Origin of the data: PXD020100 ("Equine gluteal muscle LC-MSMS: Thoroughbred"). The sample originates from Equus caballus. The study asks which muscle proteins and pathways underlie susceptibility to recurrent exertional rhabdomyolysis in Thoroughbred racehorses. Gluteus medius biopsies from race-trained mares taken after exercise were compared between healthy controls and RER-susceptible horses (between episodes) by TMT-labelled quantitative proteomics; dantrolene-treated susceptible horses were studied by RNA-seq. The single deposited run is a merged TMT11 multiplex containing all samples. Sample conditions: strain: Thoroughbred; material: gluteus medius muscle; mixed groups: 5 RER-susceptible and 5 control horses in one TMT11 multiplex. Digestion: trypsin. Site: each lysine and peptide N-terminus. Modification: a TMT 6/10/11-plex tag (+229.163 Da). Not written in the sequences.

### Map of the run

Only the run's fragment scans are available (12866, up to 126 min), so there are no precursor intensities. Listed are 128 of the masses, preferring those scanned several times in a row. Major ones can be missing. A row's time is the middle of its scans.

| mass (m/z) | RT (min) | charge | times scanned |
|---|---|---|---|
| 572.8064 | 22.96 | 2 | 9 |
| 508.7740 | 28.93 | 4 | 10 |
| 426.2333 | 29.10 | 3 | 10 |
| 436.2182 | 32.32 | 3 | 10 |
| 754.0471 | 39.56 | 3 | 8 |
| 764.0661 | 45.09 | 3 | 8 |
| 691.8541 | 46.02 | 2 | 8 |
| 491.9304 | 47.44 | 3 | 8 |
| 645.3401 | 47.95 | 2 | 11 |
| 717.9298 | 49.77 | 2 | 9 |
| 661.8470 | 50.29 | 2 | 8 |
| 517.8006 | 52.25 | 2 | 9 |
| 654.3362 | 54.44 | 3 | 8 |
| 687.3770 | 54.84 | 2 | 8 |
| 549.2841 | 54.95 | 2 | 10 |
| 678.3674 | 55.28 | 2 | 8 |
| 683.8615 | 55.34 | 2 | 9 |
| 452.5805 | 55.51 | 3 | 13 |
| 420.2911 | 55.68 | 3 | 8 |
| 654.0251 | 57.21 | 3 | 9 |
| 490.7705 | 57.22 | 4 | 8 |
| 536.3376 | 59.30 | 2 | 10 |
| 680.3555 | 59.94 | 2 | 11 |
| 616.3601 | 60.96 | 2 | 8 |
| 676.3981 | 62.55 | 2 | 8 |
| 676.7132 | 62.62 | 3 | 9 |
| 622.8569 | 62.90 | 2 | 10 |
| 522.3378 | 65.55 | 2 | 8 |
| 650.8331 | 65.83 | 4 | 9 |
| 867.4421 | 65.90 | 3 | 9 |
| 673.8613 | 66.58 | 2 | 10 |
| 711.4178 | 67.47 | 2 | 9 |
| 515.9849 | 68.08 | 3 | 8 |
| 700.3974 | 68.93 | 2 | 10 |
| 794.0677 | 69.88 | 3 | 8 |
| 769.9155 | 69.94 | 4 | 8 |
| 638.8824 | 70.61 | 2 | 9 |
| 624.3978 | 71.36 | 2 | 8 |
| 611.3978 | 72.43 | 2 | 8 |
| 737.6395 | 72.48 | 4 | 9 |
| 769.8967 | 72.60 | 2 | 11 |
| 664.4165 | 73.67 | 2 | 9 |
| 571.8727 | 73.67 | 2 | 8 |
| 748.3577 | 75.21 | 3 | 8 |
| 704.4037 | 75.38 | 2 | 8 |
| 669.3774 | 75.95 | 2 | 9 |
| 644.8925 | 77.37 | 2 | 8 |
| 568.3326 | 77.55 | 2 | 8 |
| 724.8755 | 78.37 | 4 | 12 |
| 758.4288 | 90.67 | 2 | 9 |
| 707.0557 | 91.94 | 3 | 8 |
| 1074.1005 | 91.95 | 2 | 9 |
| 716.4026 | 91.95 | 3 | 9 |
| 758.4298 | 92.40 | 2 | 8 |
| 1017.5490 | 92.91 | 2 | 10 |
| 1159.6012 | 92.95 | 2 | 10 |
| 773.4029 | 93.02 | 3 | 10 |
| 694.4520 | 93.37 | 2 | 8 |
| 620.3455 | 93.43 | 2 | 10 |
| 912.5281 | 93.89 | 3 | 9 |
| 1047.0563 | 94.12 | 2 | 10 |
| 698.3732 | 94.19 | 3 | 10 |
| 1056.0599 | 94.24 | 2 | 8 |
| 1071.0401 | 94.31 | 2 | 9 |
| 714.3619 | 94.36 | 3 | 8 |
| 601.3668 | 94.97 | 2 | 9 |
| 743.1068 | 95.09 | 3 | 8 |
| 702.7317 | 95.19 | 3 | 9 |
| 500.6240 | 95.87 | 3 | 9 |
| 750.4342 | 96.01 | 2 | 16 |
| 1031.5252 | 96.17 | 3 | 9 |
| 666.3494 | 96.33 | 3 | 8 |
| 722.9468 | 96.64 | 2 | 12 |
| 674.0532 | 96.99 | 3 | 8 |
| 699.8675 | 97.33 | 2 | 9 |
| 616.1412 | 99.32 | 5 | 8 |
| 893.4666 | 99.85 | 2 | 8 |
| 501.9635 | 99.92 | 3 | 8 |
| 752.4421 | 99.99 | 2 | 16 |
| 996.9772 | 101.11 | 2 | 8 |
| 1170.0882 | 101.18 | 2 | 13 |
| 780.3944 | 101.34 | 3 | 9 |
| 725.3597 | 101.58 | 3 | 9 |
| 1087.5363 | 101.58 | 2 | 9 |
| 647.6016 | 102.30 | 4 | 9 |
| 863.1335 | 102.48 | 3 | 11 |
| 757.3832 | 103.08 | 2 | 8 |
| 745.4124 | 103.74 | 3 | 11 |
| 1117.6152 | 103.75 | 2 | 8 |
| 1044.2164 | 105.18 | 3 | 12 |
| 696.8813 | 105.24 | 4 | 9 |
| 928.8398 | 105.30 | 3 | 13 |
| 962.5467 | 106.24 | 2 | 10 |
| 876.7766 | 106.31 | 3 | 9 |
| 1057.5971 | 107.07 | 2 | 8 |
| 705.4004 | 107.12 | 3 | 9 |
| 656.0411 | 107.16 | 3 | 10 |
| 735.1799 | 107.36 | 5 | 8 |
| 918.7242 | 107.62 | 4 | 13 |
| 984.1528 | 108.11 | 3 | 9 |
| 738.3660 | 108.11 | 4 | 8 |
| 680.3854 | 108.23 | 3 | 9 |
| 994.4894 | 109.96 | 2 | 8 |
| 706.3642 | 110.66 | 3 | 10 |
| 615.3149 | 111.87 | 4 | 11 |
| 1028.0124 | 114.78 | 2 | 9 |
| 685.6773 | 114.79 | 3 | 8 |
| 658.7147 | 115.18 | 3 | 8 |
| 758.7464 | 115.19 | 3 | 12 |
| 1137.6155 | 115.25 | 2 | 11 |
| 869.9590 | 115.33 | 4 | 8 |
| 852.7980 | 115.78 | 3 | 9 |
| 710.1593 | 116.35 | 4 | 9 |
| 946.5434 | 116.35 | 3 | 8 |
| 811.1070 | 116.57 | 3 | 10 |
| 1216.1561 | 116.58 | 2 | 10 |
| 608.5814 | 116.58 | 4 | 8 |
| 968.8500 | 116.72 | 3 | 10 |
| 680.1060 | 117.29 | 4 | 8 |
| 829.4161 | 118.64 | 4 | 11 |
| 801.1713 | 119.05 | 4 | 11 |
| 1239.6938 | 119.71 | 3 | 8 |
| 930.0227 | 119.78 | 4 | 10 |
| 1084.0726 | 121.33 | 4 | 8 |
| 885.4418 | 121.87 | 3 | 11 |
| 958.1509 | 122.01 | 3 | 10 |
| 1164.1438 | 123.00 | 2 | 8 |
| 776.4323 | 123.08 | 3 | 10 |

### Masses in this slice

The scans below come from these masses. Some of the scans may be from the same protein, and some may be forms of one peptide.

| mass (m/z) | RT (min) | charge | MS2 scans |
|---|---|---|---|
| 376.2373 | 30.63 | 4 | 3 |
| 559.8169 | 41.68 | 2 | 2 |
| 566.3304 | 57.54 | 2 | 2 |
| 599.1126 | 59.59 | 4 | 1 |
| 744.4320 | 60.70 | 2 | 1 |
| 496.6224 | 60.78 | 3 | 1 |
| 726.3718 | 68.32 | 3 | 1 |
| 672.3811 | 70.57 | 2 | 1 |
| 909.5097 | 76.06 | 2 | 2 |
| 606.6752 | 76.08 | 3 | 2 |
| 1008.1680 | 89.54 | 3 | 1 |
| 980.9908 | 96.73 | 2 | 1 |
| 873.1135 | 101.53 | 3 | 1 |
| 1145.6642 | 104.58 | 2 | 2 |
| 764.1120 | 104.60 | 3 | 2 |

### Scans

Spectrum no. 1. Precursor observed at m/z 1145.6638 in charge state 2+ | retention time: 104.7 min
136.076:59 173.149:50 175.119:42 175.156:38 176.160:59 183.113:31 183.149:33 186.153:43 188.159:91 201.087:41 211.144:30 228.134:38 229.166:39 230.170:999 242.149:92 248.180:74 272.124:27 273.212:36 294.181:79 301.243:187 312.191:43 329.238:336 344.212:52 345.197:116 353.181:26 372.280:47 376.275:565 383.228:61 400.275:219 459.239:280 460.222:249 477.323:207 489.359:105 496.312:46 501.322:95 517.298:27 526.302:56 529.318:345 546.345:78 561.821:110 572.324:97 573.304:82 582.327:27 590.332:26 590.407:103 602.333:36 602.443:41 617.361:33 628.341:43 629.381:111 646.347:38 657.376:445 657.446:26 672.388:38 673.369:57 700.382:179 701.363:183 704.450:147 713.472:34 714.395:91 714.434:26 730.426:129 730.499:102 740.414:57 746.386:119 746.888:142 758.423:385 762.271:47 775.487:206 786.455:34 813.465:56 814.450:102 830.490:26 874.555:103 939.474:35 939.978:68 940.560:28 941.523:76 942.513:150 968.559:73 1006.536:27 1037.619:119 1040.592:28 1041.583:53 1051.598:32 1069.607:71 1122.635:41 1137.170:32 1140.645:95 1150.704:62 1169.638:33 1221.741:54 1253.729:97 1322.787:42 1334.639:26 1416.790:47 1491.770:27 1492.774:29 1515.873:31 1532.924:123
Annotated peaks: 376.275 = y1 +K; 477.323 = y2 +T; 590.407 = y3 +L; 704.450 = y4 +N; 775.487 = y5 +A; 874.555 = y6 +V; 1037.619 = y7 +Y; 1150.704 = y8 +L; 1221.741 = y9 +A; 1322.787 = y10 +T; 1532.924 = y12 +PL; 329.238 = b1 +V; 400.275 = b2 +A; 529.318 = b3 +E; 657.376 = b4 +Q; 758.423 = b5 +T; 968.559 = b7 +PL; 1069.607 = b8 +T; 1140.645 = b9 +A; 1253.729 = b10 +L; 1416.790 = b11 +Y; 1515.873 = b12 +V; 740.414 = b5-H2O; 1051.598 = b8-H2O; 1122.635 = b9-H2O; 301.243 = a1; 372.280 = a2; 501.322 = a3; 629.381 = a4; 730.426 = a5; 940.560 = a7; 1137.170 = prec-NH3^2; 183.149 = int. PL-CO; 201.087 = int. AE; 211.144 = int. PL; 228.134 = int. NL; 294.181 = int. TPL-H2O; 312.191 = int. TPL; 383.228 = int. PLTA; 496.312 = int. PLTAL; 136.076 = imm Y; 230.170 = cleaved tag
Hits: {"VAEQTPLTALYVANLTK": "near certain"}

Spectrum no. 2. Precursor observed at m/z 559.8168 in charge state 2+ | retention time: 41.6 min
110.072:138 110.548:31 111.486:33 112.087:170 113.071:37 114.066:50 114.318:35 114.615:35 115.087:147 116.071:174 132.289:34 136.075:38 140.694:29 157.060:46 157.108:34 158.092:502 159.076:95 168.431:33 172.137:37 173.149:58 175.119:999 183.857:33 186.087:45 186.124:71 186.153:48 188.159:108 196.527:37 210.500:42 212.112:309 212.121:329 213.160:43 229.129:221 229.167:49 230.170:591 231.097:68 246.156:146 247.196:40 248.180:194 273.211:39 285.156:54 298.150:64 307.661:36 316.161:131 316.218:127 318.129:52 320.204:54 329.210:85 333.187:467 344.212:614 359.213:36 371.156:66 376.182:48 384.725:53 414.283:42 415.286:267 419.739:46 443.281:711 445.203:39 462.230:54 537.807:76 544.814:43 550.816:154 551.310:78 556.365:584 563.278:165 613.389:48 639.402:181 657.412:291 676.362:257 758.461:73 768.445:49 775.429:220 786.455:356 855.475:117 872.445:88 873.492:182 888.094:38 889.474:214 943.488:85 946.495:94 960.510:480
Annotated peaks: 175.119 = y1 +R; 246.156 = y2 +A; 333.187 = y3 +S; 462.230 = y4 +E; 657.412 = b4; 329.210 = b4^2; 786.455 = b5 +E; 873.492 = b6 +S; 157.108 = y1-H2O; 158.092 = y1-NH3; 229.129 = y2-NH3; 316.161 = y3-NH3; 445.203 = y4-NH3; 639.402 = b4-H2O; 320.204 = b4-H2O^2; 768.445 = b5-H2O; 384.725 = b5-H2O^2; 855.475 = b6-H2O; 550.816 = prec-H2O^2; 551.310 = prec-NH3^2; 112.087 = imm R-NH3; 230.170 = cleaved tag
Hits: {"RSALESAR": "very likely"}

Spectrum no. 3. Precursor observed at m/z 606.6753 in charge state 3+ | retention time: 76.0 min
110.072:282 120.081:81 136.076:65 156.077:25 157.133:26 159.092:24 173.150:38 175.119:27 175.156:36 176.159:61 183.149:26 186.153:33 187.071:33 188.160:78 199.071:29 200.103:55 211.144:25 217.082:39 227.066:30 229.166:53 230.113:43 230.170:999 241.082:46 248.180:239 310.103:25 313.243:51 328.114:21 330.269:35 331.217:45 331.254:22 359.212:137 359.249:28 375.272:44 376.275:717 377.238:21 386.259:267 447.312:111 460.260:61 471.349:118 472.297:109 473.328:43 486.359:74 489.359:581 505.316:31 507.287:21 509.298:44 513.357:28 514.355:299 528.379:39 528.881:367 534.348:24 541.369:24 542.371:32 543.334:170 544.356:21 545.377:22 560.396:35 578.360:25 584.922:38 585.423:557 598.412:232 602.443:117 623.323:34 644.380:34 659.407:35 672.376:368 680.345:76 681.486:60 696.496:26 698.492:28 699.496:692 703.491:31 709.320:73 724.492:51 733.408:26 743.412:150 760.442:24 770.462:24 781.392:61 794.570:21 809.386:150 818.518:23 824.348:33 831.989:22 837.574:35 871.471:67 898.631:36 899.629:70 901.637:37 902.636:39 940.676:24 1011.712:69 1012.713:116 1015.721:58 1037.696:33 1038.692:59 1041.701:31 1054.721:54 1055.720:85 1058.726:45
Annotated peaks: 376.275 = y1 +K; 489.359 = y2 +L; 602.443 = y3 +I; 703.491 = y4 +T; 818.518 = y5 +D; 359.212 = b1 +E; 472.297 = b2 +L; 543.334 = b3 +A; 672.376 = b4 +E; 743.412 = b5 +A; 871.471 = b6 +Q; 359.249 = y1-NH3; 471.349 = y2-H2O; 585.423 = y3-NH3; 331.217 = a1; 644.380 = a4; 230.170 = cleaved tag
Hits: {"ELAEAQEDTILK": "near certain"}

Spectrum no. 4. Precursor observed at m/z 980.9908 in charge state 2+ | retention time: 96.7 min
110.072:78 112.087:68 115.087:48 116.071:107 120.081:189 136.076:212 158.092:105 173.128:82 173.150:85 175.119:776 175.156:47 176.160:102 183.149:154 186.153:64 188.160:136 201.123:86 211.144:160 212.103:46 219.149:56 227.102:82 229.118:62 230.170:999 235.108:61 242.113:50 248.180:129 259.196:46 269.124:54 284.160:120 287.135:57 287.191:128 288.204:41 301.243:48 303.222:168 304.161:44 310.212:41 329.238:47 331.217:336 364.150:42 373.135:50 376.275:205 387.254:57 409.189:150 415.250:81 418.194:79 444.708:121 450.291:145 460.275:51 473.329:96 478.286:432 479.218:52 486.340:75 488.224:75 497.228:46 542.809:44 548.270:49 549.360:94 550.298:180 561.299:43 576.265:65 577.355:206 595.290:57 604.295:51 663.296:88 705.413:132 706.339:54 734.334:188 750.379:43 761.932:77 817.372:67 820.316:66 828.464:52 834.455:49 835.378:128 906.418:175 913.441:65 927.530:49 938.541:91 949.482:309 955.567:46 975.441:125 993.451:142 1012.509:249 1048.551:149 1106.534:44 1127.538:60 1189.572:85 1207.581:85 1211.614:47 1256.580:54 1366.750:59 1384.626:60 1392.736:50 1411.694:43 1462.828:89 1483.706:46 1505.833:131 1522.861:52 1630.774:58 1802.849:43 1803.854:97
Annotated peaks: 175.119 = y1 +R; 304.161 = y2 +E; 550.298 = y4 +FV; 750.379 = y6 +AE; 913.441 = y7 +Y; 1012.509 = y8 +V; 1127.538 = y9 +D; 1256.580 = y10 +E; 1384.626 = y11 +Q; 1483.706 = y12 +V; 1630.774 = y13 +F; 331.217 = b1 +T; 478.286 = b2 +F; 577.355 = b3 +V; 705.413 = b4 +Q; 834.455 = b5 +E; 949.482 = b6 +D; 1048.551 = b7 +V; 1211.614 = b8 +Y; 1411.694 = b10 +AE; 158.092 = y1-NH3; 287.135 = y2-NH3; 460.275 = b2-H2O; 303.222 = a1; 450.291 = a2; 549.360 = a3; 364.150 = int. YAE; 373.135 = int. QED; 112.087 = imm R-NH3; 120.081 = imm F; 136.076 = imm Y; 230.170 = cleaved tag
Hits: {"TFVQEDVYAEFVER": "near certain"}

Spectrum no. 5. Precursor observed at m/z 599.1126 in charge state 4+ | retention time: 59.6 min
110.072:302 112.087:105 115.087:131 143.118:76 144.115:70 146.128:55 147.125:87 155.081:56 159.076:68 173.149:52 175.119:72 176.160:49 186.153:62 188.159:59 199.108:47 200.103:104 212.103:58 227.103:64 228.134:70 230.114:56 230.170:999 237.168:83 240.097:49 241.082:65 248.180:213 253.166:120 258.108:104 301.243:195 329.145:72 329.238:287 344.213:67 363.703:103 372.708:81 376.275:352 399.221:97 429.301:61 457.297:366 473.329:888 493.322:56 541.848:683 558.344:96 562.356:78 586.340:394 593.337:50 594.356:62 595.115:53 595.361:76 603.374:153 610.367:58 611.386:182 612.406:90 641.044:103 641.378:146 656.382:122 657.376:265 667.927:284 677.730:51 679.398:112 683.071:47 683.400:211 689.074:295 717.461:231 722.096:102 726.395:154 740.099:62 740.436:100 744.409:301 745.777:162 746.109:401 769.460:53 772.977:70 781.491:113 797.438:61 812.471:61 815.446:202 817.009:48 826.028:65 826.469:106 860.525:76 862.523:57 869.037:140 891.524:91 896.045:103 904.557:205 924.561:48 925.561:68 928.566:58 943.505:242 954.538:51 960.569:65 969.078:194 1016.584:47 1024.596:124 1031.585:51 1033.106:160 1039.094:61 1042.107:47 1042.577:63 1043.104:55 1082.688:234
Annotated peaks: 376.275 = y1 +K; 473.329 = y2 +P; 237.168 = y2^2; 493.322 = y7^2; 1082.688 = y8 +P; 541.848 = y8^2; 869.037 = y14^2; 904.557 = y15^2 +A; 603.374 = y15^3; 969.078 = y16^2 +E; 1033.106 = y17^2 +Q; 689.074 = y17^3; 329.238 = b1 +V; 457.297 = b2 +Q; 586.340 = b3 +E; 657.376 = b4 +A; 744.409 = b5 +S; 815.446 = b6 +A; 943.505 = b7 +Q; 1042.577 = b8 +V; 656.382 = b10^2 +LR; 826.469 = b14^2; 641.044 = b16^3 +LR; 612.406 = y3-NH3; 611.386 = y9-NH3^2; 667.927 = y10-NH3^2; 717.461 = y11-NH3^2; 781.491 = y12-NH3^2; 817.009 = y13-NH3^2; 860.525 = y14-NH3^2; 896.045 = y15-NH3^2; 960.569 = y16-NH3^2; 1024.596 = y17-NH3^2; 726.395 = b5-H2O; 797.438 = b6-H2O; 301.243 = a1; 429.301 = a2; 558.344 = a3; 155.081 = int. PG; 159.076 = int. AS; 200.103 = int. AQ; 212.103 = int. ASA-H2O; 228.134 = int. QV; 230.114 = int. ASA; 240.097 = int. QE-H2O; 258.108 = int. QE; 329.145 = int. QEA; 610.367 = int. PGVSLR; 112.087 = imm R-NH3; 230.170 = cleaved tag; 641.378 = b16^3+i
Hits: {"VQEASAQVLRPGVSLRPK": "near certain"}

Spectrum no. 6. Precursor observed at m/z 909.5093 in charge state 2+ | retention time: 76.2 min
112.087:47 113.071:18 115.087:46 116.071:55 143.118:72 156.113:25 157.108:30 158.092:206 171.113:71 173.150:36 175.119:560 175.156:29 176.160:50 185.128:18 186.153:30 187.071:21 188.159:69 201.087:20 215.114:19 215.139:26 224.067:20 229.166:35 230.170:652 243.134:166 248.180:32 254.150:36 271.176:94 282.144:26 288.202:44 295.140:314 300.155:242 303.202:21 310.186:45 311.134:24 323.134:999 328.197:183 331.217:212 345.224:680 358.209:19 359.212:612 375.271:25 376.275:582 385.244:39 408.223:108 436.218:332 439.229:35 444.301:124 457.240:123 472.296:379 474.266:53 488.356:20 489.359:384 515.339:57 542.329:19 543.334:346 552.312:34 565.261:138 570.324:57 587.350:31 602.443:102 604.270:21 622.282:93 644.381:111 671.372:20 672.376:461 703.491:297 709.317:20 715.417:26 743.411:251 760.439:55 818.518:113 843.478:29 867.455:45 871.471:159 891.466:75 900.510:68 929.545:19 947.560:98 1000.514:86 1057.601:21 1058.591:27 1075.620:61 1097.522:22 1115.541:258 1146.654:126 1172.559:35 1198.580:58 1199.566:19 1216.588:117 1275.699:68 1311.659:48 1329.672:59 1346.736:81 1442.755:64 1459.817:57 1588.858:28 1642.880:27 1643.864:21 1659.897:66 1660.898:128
Same neutral mass as scan 3, at another charge and at about the same time. Recurring here: scan 3's b4, b5, b6, y1, y2, y3, y4 and y5.
Annotated peaks: 376.275 = y1 +K; 489.359 = y2 +L; 602.443 = y3 +I; 703.491 = y4 +T; 818.518 = y5 +D; 947.560 = y6 +E; 1075.620 = y7 +Q; 1146.654 = y8 +A; 1275.699 = y9 +E; 1346.736 = y10 +A; 1459.817 = y11 +L; 359.212 = b1 +E; 472.296 = b2 +L; 543.334 = b3 +A; 672.376 = b4 +E; 743.411 = b5 +A; 871.471 = b6 +Q; 1000.514 = b7 +E; 1115.541 = b8 +D; 1216.588 = b9 +T; 1329.672 = b10 +I; 1442.755 = b11 +L; 929.545 = y6-H2O; 1057.601 = y7-H2O; 1058.591 = y7-NH3; 1097.522 = b8-H2O; 1198.580 = b9-H2O; 1199.566 = b9-NH3; 1311.659 = b10-H2O; 331.217 = a1; 444.301 = a2; 515.339 = a3; 644.381 = a4; 715.417 = a5; 843.478 = a6; 900.510 = prec-H2O^2; 185.128 = int. LA; 201.087 = int. AE; 215.139 = int. TI; 230.170 = cleaved tag
Hits: {"ELAEAQEDTILK": "near certain"}

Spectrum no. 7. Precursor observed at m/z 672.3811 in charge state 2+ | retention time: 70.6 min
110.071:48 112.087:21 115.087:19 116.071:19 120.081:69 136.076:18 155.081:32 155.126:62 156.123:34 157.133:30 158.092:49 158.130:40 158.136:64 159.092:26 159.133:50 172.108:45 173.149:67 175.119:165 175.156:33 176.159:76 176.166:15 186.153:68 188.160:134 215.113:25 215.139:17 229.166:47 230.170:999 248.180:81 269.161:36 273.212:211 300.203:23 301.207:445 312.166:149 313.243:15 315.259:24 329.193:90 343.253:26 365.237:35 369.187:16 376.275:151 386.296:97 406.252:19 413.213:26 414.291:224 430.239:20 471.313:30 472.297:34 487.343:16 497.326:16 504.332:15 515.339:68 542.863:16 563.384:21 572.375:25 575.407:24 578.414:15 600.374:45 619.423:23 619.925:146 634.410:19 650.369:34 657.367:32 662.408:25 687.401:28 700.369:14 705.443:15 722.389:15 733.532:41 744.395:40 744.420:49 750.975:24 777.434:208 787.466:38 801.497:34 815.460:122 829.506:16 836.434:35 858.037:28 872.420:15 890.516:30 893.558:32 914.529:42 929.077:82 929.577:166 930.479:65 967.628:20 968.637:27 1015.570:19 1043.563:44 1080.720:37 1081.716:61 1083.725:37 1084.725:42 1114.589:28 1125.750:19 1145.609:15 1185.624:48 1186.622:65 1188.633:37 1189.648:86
Annotated peaks: 175.119 = y1 +R; 329.193 = y3 +PG; 430.239 = y4 +T; 657.367 = y7 +GAV; 744.395 = y8 +S; 930.479 = y9 +W; 1043.563 = y10 +L; 301.207 = b1 +A; 414.291 = b2 +L; 600.374 = b3 +W; 687.401 = b4 +S; 744.420 = b5 +G; 815.460 = b6 +A; 914.529 = b7 +V; 1015.570 = b8 +T; 158.092 = y1-NH3; 215.113 = y2-NH3; 312.166 = y3-NH3; 413.213 = y4-NH3; 273.212 = a1; 386.296 = a2; 572.375 = a3; 787.466 = a6; 112.087 = imm R-NH3; 159.092 = imm W; 230.170 = cleaved tag
Hits: {"ALWSGAVTPGR": "near certain"}

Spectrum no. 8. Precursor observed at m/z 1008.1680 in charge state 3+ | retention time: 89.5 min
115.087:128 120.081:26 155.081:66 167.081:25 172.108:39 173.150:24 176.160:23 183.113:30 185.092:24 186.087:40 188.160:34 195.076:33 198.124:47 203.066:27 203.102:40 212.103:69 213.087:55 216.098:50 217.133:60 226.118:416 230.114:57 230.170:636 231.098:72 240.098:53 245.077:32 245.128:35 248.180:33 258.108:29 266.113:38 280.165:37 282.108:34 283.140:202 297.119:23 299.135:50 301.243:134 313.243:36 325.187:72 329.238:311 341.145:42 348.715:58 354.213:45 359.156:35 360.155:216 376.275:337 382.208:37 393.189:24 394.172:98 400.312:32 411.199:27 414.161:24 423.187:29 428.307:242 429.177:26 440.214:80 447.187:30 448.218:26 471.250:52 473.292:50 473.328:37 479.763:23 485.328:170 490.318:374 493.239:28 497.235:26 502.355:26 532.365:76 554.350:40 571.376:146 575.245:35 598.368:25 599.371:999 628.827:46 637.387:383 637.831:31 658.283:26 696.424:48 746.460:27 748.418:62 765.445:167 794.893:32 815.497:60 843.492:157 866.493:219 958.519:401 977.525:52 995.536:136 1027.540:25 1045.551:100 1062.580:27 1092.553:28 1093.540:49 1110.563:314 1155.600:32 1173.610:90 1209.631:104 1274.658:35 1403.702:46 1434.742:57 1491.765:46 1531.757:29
Annotated peaks: 376.275 = y1 +K; 490.318 = y2 +N; 637.387 = y3 +F; 765.445 = y4 +Q; 866.493 = y5 +T; 995.536 = y6 +E; 1110.563 = y7 +D; 1209.631 = y8 +V; 1434.742 = y10 +PQ; 1491.765 = y11 +G; 329.238 = b1 +V; 428.307 = b2 +V; 485.328 = b3 +G; 599.371 = b4 +N; 696.424 = b5 +P; 843.492 = b6 +F; 958.519 = b7 +D; 1045.551 = b8 +S; 1173.610 = b9 +Q; 1274.658 = b10 +T; 1403.702 = b11 +E; 1531.757 = b12 +Q; 473.292 = y2-NH3; 748.418 = y4-NH3; 977.525 = y6-H2O; 1092.553 = y7-H2O; 1093.540 = y7-NH3; 1027.540 = b8-H2O; 1155.600 = b9-H2O; 301.243 = a1; 400.312 = a2; 571.376 = a4; 815.497 = a6; 155.081 = int. GP; 186.087 = int. QG; 198.124 = int. PQ-CO; 203.066 = int. DS; 203.102 = int. TE-CO; 212.103 = int. NP; 213.087 = int. TE-H2O; 216.098 = int. SQ; 217.133 = int. PF-CO; 226.118 = int. PQ; 230.114 = int. QT; 231.098 = int. TE; 240.098 = int. EQ-H2O; 245.077 = int. DE; 245.128 = int. PF; 258.108 = int. EQ; 283.140 = int. QGP; 325.187 = int. PQV; 341.145 = int. QTE-H2O; 359.156 = int. QTE; 360.155 = int. PFD; 382.208 = int. GPQV; 411.199 = int. QGPQ; 440.214 = int. PQVD; 447.187 = int. PFDS; 575.245 = int. PFDSQ; 120.081 = imm F; 230.170 = cleaved tag
Hits: {"VVGNPFDSQTEQGPQVDETQFNK": "near certain"}

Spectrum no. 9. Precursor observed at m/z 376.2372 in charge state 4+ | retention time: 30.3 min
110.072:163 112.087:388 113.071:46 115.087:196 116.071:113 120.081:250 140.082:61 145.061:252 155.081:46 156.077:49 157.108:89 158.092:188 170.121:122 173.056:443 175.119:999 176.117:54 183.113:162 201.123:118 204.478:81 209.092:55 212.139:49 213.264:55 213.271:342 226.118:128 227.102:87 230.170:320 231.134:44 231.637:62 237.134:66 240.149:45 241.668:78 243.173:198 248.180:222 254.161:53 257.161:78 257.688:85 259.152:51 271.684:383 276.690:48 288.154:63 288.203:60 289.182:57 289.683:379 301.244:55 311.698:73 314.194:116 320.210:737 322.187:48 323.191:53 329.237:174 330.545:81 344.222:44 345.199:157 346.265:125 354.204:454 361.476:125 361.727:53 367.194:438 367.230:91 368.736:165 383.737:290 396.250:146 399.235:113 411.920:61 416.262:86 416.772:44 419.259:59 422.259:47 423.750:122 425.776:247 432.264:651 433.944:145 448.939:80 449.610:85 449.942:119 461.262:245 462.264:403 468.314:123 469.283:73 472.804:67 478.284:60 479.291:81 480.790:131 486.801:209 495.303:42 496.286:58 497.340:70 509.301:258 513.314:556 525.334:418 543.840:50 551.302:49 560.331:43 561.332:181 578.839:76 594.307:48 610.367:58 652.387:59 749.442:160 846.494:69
Annotated peaks: 175.119 = y1 +R; 288.203 = y2 +L; 416.262 = y3 +Q; 513.314 = y4 +P; 257.161 = y4^2; 383.737 = y6^2 +PR; 432.264 = y7^2 +P; 480.790 = y8^2 +P; 509.301 = y9^2 +G; 329.237 = b1 +V; 243.173 = b2^2 +R; 271.684 = b3^2 +G; 320.210 = b4^2 +P; 368.736 = b5^2 +P; 330.545 = b7^3 +PR; 543.840 = b8^2 +P; 157.108 = y1-H2O; 158.092 = y1-NH3; 399.235 = y3-NH3; 495.303 = y4-H2O; 496.286 = y4-NH3; 652.387 = y5-NH3; 749.442 = y6-NH3; 846.494 = y7-NH3; 423.750 = y7-NH3^2; 578.839 = y10-NH3^2; 468.314 = b2-NH3; 525.334 = b3-NH3; 311.698 = b4-NH3^2; 486.801 = b7-NH3^2; 301.244 = a1; 155.081 = int. GP; 226.118 = int. PQ; 254.161 = int. PR; 112.087 = imm R-NH3; 230.170 = cleaved tag
Hits: {"VRGPPPRPQLR": "near certain"}

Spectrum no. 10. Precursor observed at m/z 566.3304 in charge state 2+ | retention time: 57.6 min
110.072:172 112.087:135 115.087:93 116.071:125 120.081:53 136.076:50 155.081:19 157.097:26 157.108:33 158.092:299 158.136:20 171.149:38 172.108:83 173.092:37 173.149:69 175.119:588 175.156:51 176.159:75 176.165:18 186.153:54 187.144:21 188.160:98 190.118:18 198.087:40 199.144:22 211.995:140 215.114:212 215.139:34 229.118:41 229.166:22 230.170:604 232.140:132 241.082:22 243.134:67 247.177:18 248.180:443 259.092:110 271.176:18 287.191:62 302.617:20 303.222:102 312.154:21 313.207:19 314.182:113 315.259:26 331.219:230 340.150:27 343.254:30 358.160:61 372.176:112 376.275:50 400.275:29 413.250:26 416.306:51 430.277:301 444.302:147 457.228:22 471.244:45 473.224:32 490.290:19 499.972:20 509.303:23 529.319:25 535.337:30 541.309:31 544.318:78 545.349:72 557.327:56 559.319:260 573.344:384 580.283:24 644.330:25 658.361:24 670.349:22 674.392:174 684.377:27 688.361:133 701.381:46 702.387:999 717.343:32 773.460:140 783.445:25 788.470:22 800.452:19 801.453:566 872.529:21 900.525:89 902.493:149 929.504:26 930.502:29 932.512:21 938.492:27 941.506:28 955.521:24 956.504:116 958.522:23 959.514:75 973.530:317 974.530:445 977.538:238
Annotated peaks: 175.119 = y1 +R; 232.140 = y2 +G; 430.277 = y4 +VV; 559.319 = y5 +E; 688.361 = y6 +E; 331.219 = b1 +T; 444.302 = b2 +I; 573.344 = b3 +E; 702.387 = b4 +E; 801.453 = b5 +V; 900.525 = b6 +V; 157.108 = y1-H2O; 158.092 = y1-NH3; 215.114 = y2-NH3; 314.182 = y3-NH3; 413.250 = y4-NH3; 541.309 = y5-H2O; 670.349 = y6-H2O; 684.377 = b4-H2O; 783.445 = b5-H2O; 303.222 = a1; 416.306 = a2; 545.349 = a3; 674.392 = a4; 773.460 = a5; 872.529 = a6; 557.327 = prec-H2O^2; 157.097 = int. VG; 171.149 = int. VV-CO; 199.144 = int. VV; 215.139 = int. IE-CO; 229.118 = int. EV; 241.082 = int. EE-H2O; 243.134 = int. IE; 259.092 = int. EE; 340.150 = int. EEV-H2O; 358.160 = int. EEV; 372.176 = int. IEE; 457.228 = int. EEVV; 471.244 = int. IEEV; 112.087 = imm R-NH3; 230.170 = cleaved tag
Hits: {"TIEEVVGR": "near certain"}

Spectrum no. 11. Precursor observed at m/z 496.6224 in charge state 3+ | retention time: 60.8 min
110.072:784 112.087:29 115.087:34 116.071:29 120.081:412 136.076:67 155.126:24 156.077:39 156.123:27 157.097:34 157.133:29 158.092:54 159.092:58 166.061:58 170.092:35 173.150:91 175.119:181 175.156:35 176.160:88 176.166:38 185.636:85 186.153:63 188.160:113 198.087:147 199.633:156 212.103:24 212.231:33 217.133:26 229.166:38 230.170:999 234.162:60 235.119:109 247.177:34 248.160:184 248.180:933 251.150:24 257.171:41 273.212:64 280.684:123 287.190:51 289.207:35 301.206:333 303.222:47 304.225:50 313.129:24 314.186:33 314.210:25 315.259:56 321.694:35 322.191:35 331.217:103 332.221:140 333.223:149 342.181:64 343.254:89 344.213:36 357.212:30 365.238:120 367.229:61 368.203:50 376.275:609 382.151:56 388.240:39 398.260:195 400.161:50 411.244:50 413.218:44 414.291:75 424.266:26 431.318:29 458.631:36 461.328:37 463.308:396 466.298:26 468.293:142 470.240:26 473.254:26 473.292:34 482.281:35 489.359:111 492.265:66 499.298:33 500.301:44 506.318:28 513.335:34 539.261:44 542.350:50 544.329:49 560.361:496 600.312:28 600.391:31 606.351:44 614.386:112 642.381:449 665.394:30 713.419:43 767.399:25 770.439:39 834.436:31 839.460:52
Annotated peaks: 376.275 = y1 +K; 463.308 = y2 +S; 560.361 = y3 +P; 280.684 = y3^2; 301.206 = b1 +A; 398.260 = b2 +P; 642.381 = b4 +PF; 713.419 = b5 +A; 770.439 = b6 +G; 542.350 = y3-H2O; 839.460 = b7-H2O; 273.212 = a1; 614.386 = a4; 342.181 = int. PPF; 413.218 = int. PPFA; 470.240 = int. PPFAG; 120.081 = imm F; 230.170 = cleaved tag
Hits: {"APPFAGSAPSK": "near certain"}

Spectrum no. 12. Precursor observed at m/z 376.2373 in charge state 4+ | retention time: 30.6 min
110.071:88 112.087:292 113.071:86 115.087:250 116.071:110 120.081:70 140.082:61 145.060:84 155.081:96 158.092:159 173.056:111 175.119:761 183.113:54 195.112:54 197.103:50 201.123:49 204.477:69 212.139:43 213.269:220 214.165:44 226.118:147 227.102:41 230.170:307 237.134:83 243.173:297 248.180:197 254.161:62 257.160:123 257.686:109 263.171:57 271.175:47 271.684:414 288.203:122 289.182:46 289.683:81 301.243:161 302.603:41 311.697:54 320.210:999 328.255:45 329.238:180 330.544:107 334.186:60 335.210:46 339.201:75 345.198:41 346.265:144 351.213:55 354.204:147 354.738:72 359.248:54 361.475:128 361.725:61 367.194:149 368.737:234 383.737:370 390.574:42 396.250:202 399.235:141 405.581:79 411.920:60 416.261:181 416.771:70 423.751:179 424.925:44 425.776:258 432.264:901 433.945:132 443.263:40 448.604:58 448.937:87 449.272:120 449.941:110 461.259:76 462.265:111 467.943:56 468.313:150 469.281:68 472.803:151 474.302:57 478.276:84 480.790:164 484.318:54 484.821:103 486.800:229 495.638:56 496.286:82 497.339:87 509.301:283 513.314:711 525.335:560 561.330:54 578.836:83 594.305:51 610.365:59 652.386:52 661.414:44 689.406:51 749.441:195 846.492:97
The same precursor as scan 9 and at about the same time. Shared peaks include that scan's y2, y3, y4, y4^2, y6^2, y7^2, y8^2 and y9^2.
Annotated peaks: 175.119 = y1 +R; 288.203 = y2 +L; 416.261 = y3 +Q; 513.314 = y4 +P; 257.160 = y4^2; 335.210 = y5^2 +R; 383.737 = y6^2 +P; 432.264 = y7^2 +P; 480.790 = y8^2 +P; 509.301 = y9^2 +G; 329.238 = b1 +V; 243.173 = b2^2 +R; 271.684 = b3^2 +G; 320.210 = b4^2 +P; 368.737 = b5^2 +P; 330.544 = b7^3 +PR; 405.581 = b9^3 +PQ; 158.092 = y1-NH3; 271.175 = y2-NH3; 399.235 = y3-NH3; 496.286 = y4-NH3; 652.386 = y5-NH3; 749.441 = y6-NH3; 846.492 = y7-NH3; 423.751 = y7-NH3^2; 578.836 = y10-NH3^2; 468.313 = b2-NH3; 525.335 = b3-NH3; 263.171 = b3-NH3^2; 311.697 = b4-NH3^2; 486.800 = b7-NH3^2; 301.243 = a1; 155.081 = int. GP; 195.112 = int. PP; 226.118 = int. PQ; 254.161 = int. PR; 339.201 = int. PQL; 351.213 = int. PPR; 689.406 = int. PPRPQL; 112.087 = imm R-NH3; 230.170 = cleaved tag
Hits: {"VRGPPPRPQLR": "near certain"}

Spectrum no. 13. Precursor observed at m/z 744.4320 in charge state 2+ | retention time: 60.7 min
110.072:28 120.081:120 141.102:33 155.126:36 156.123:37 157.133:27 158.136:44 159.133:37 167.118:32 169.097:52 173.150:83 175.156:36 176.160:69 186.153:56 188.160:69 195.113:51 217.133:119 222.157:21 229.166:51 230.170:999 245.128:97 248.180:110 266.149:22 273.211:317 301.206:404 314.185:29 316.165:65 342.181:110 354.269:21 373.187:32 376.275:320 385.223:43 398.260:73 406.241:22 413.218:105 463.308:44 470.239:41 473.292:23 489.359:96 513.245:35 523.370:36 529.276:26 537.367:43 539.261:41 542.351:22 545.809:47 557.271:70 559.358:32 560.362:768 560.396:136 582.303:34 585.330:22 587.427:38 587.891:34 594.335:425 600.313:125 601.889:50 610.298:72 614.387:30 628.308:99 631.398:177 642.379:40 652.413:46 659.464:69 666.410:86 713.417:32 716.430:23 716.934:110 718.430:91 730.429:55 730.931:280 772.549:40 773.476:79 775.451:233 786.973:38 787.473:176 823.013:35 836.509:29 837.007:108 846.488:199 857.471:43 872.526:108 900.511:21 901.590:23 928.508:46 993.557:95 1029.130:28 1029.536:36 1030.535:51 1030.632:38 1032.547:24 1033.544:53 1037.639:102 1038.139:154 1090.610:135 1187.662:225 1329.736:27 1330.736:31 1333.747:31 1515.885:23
The same neutral mass as scan 11, in a different charge state and at about the same time. The peaks in common include scan 11's b1, b2, b4, b5, y1, y2 and y3.
Annotated peaks: 376.275 = y1 +K; 463.308 = y2 +S; 560.362 = y3 +P; 631.398 = y4 +A; 718.430 = y5 +S; 775.451 = y6 +G; 846.488 = y7 +A; 993.557 = y8 +F; 1090.610 = y9 +P; 545.809 = y9^2; 1187.662 = y10 +P; 594.335 = y10^2; 301.206 = b1 +A; 398.260 = b2 +P; 642.379 = b4 +PF; 713.417 = b5 +A; 857.471 = b7 +GS; 928.508 = b8 +A; 542.351 = y3-H2O; 585.330 = y10-H2O^2; 273.211 = a1; 614.387 = a4; 900.511 = a8; 141.102 = int. AP-CO; 167.118 = int. PP-CO; 169.097 = int. AP; 195.113 = int. PP; 217.133 = int. PF-CO; 245.128 = int. PF; 316.165 = int. PFA; 342.181 = int. PPF; 373.187 = int. PFAG; 413.218 = int. PPFA; 470.239 = int. PPFAG; 557.271 = int. PPFAGS; 120.081 = imm F; 230.170 = cleaved tag
Hits: {"APPFAGSAPSK": "near certain"}
Looks chimeric with: KKEEEELVALK (3+, m/z 744.80): 489.359 = y2; 560.396 = y3; 659.464 = y4; 772.549 = y5; 901.590 = y6; 1030.632 = y7

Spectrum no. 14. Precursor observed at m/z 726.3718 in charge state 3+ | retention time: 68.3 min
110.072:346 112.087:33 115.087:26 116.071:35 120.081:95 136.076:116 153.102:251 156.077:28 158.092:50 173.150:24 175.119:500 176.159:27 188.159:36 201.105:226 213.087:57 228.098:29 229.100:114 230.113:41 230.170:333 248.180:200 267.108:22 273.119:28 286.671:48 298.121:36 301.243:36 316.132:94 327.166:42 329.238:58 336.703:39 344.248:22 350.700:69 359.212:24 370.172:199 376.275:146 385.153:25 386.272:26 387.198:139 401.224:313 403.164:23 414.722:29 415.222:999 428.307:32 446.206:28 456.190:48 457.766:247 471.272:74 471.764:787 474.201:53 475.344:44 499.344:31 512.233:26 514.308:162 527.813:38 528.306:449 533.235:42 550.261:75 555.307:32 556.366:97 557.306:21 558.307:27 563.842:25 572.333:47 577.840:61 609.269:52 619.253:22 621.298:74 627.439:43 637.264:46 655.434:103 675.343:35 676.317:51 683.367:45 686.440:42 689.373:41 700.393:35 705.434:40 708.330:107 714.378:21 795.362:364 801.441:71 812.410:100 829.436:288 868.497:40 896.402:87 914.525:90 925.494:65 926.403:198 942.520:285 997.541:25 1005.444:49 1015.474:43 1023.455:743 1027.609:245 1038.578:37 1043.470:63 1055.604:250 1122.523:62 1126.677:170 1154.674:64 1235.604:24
Annotated peaks: 175.119 = y1 +R; 387.198 = y3 +PD; 550.261 = y4 +Y; 621.298 = y5 +A; 708.330 = y6 +S; 795.362 = y7 +S; 926.403 = y8 +M; 1023.455 = y9 +P; 512.233 = y9^2; 1122.523 = y10 +V; 1235.604 = y11 +L; 386.272 = b1 +R; 572.333 = b3 +GE; 286.671 = b3^2; 700.393 = b4 +Q; 350.700 = b4^2; 829.436 = b5 +E; 415.222 = b5^2; 942.520 = b6 +L; 471.764 = b6^2; 1055.604 = b7 +L; 528.306 = b7^2; 1154.674 = b8 +V; 577.840 = b8^2; 158.092 = y1-NH3; 273.119 = y2-NH3; 370.172 = y3-NH3; 533.235 = y4-NH3; 1005.444 = y9-H2O; 555.307 = b3-NH3; 683.367 = b4-NH3; 812.410 = b5-NH3; 925.494 = b6-NH3; 1038.578 = b7-NH3; 801.441 = a5; 914.525 = a6; 1027.609 = a7; 1126.677 = a8; 201.105 = int. PM-CO; 213.087 = int. PD; 229.100 = int. PM; 298.121 = int. PMS-H2O; 316.132 = int. PMS; 403.164 = int. PMSS; 474.201 = int. PMSSA; 637.264 = int. PMSSAY; 112.087 = imm R-NH3; 136.076 = imm Y; 230.170 = cleaved tag
Hits: {"RGEQELLVPMSSAYPDR": "near certain"}
Looks chimeric with: EMGEYGFHEYTEVK (3+, m/z 726.35): 376.275 = y1; 475.344 = y2; 676.317 = b4; 705.434 = y4; 868.497 = y5; 896.402 = b6; 997.541 = y6; 1043.470 = b7

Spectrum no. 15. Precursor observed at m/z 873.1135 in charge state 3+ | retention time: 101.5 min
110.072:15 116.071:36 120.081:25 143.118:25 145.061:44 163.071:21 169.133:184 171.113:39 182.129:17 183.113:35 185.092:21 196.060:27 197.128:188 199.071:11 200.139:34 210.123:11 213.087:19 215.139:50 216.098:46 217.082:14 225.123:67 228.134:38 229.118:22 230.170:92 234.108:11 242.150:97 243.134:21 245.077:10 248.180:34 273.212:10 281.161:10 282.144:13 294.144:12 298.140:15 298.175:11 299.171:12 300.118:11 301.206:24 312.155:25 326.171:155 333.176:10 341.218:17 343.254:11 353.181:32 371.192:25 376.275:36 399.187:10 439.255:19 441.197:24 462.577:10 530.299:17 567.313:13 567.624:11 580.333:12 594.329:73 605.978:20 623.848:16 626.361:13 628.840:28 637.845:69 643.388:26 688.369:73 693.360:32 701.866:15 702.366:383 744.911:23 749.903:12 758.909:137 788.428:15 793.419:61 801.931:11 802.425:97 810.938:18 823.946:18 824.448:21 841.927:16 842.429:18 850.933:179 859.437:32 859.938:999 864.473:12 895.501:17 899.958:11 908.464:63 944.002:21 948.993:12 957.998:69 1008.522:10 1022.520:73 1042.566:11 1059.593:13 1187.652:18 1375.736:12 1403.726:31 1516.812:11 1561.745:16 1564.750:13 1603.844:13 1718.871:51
Annotated peaks: 163.071 = y2 +GS; 234.108 = y3 +A; 333.176 = y4 +V; 802.425 = y8; 301.206 = b1 +A; 643.388 = b3 +WR; 1059.593 = b7; 530.299 = b7^2; 1187.652 = b8 +Q; 594.329 = b8^2; 637.845 = b9^2 +S; 1403.726 = b10 +E; 702.366 = b10^2; 1516.812 = b11 +L; 758.909 = b11^2; 1603.844 = b12 +S; 1718.871 = b13 +D; 859.938 = b13^2; 908.464 = b14^2 +P; 957.998 = b15^2 +V; 1022.520 = b16^2 +E; 145.061 = y2-H2O; 216.098 = y3-H2O; 626.361 = b3-NH3; 895.501 = b6-NH3; 1042.566 = b7-NH3; 628.840 = b9-H2O^2; 693.360 = b10-H2O^2; 749.903 = b11-H2O^2; 793.419 = b12-H2O^2; 850.933 = b13-H2O^2; 899.958 = b14-NH3^2; 948.993 = b15-H2O^2; 273.212 = a1; 1375.736 = a10; 143.118 = int. VA-CO; 169.133 = int. PV-CO; 171.113 = int. VA; 185.092 = int. DP-CO; 197.128 = int. PV; 199.071 = int. SE-H2O; 200.139 = int. QV-CO; 213.087 = int. DP; 215.139 = int. EL-CO; 217.082 = int. SE; 225.123 = int. EL-H2O; 228.134 = int. QV; 229.118 = int. VE; 242.150 = int. LQ; 243.134 = int. EL; 299.171 = int. QVA; 300.118 = int. SDP; 312.155 = int. DPV; 326.171 = int. PVE; 341.218 = int. LQV; 353.181 = int. ELQ-H2O; 371.192 = int. ELQ; 399.187 = int. SDPV; 439.255 = int. PVEL; 441.197 = int. DPVE; 567.313 = int. PVELQ; 120.081 = imm F; 230.170 = cleaved tag
Hits: {"AWRPTAFQSELSDPVELQVAGS": "near certain"}

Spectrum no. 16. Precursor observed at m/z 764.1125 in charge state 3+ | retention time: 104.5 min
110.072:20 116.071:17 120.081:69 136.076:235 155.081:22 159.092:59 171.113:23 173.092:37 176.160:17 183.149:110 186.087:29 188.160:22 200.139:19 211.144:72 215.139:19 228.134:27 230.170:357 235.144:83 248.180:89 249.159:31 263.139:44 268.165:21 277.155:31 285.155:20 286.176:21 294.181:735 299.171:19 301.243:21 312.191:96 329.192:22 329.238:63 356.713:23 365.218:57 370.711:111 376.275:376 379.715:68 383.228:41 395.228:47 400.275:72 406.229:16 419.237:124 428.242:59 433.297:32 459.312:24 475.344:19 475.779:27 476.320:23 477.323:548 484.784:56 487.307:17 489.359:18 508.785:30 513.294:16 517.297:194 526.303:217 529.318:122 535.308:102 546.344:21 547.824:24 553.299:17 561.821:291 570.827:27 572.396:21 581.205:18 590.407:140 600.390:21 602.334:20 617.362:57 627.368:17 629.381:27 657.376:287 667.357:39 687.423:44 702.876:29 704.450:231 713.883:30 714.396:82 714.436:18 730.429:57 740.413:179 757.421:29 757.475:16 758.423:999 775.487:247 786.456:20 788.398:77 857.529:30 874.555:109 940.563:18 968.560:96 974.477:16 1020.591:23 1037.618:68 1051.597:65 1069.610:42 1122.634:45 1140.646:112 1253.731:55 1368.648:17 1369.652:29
The same neutral mass as scan 1, at another charge and at about the same time. Recurring here: scan 1's b10, y1, y2, y3, y4, y5, y6 and y7.
Annotated peaks: 376.275 = y1 +K; 477.323 = y2 +T; 590.407 = y3 +L; 704.450 = y4 +N; 775.487 = y5 +A; 874.555 = y6 +V; 1037.618 = y7 +Y; 329.238 = b1 +V; 400.275 = b2 +A; 529.318 = b3 +E; 657.376 = b4 +Q; 758.423 = b5 +T; 968.560 = b7 +PL; 1069.610 = b8 +T; 1140.646 = b9 +A; 1253.731 = b10 +L; 459.312 = y2-H2O; 572.396 = y3-H2O; 687.423 = y4-NH3; 757.475 = y5-H2O; 857.529 = y6-NH3; 1020.591 = y7-NH3; 740.413 = b5-H2O; 1051.597 = b8-H2O; 1122.634 = b9-H2O; 301.243 = a1; 629.381 = a4; 730.429 = a5; 940.563 = a7; 155.081 = int. TA-H2O; 171.113 = int. VA; 173.092 = int. TA; 183.149 = int. PL-CO; 186.087 = int. AN; 200.139 = int. NL-CO; 211.144 = int. PL; 215.139 = int. LT; 228.134 = int. NL; 235.144 = int. YV-CO; 249.159 = int. LY-CO; 263.139 = int. YV; 268.165 = int. LTA-H2O; 277.155 = int. LY; 285.155 = int. VAN; 286.176 = int. LTA; 294.181 = int. TPL-H2O; 299.171 = int. ANL; 312.191 = int. TPL; 383.228 = int. PLTA; 136.076 = imm Y; 230.170 = cleaved tag
Hits: {"VAEQTPLTALYVANLTK": "near certain"}

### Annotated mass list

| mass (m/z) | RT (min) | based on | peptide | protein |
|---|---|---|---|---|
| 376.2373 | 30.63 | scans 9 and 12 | VRGPPPRPQLR | A1BG |
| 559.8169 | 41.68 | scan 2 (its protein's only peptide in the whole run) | RSALESAR | CCDC177 (rests on one peptide) |
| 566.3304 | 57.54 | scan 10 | TIEEVVGR | ALDH2 |
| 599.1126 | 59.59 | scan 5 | VQEASAQVLRPGVSLRPK | A1BG |
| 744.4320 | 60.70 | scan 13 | APPFAGSAPSK | A1BG |
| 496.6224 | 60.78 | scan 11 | APPFAGSAPSK | A1BG |
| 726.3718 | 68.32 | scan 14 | RGEQELLVPMSSAYPDR | A1BG |
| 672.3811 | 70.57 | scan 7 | ALWSGAVTPGR | A1BG |
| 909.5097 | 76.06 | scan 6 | ELAEAQEDTILK | SLC49A3 |
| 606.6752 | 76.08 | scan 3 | ELAEAQEDTILK | SLC49A3 |
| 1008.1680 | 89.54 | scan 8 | VVGNPFDSQTEQGPQVDETQFNK | ALDH2 |
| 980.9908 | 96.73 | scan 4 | TFVQEDVYAEFVER | ALDH2 |
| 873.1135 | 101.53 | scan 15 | AWRPTAFQSELSDPVELQVAGS | A1BG |
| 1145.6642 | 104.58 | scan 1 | VAEQTPLTALYVANLTK | ALDH2 |
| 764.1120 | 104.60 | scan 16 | VAEQTPLTALYVANLTK | ALDH2 |

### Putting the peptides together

- Scans 1, 4, 8, 10 and 16: 4 peptides of Aldehyde dehydrogenase, mitochondrial (ALDH2, P12762). These scans cover residues 193-209, 308-321, 330-352 and 412-419 of its 500 residues.
- Scans 5, 7, 9, 11, 12, 13, 14 and 15: 6 peptides of Alpha-1-B glycoprotein (A1BG, F6VJR6). These scans cover residues 217-234, 248-264, 390-400, 406-427 and 485-506 of its 506 residues.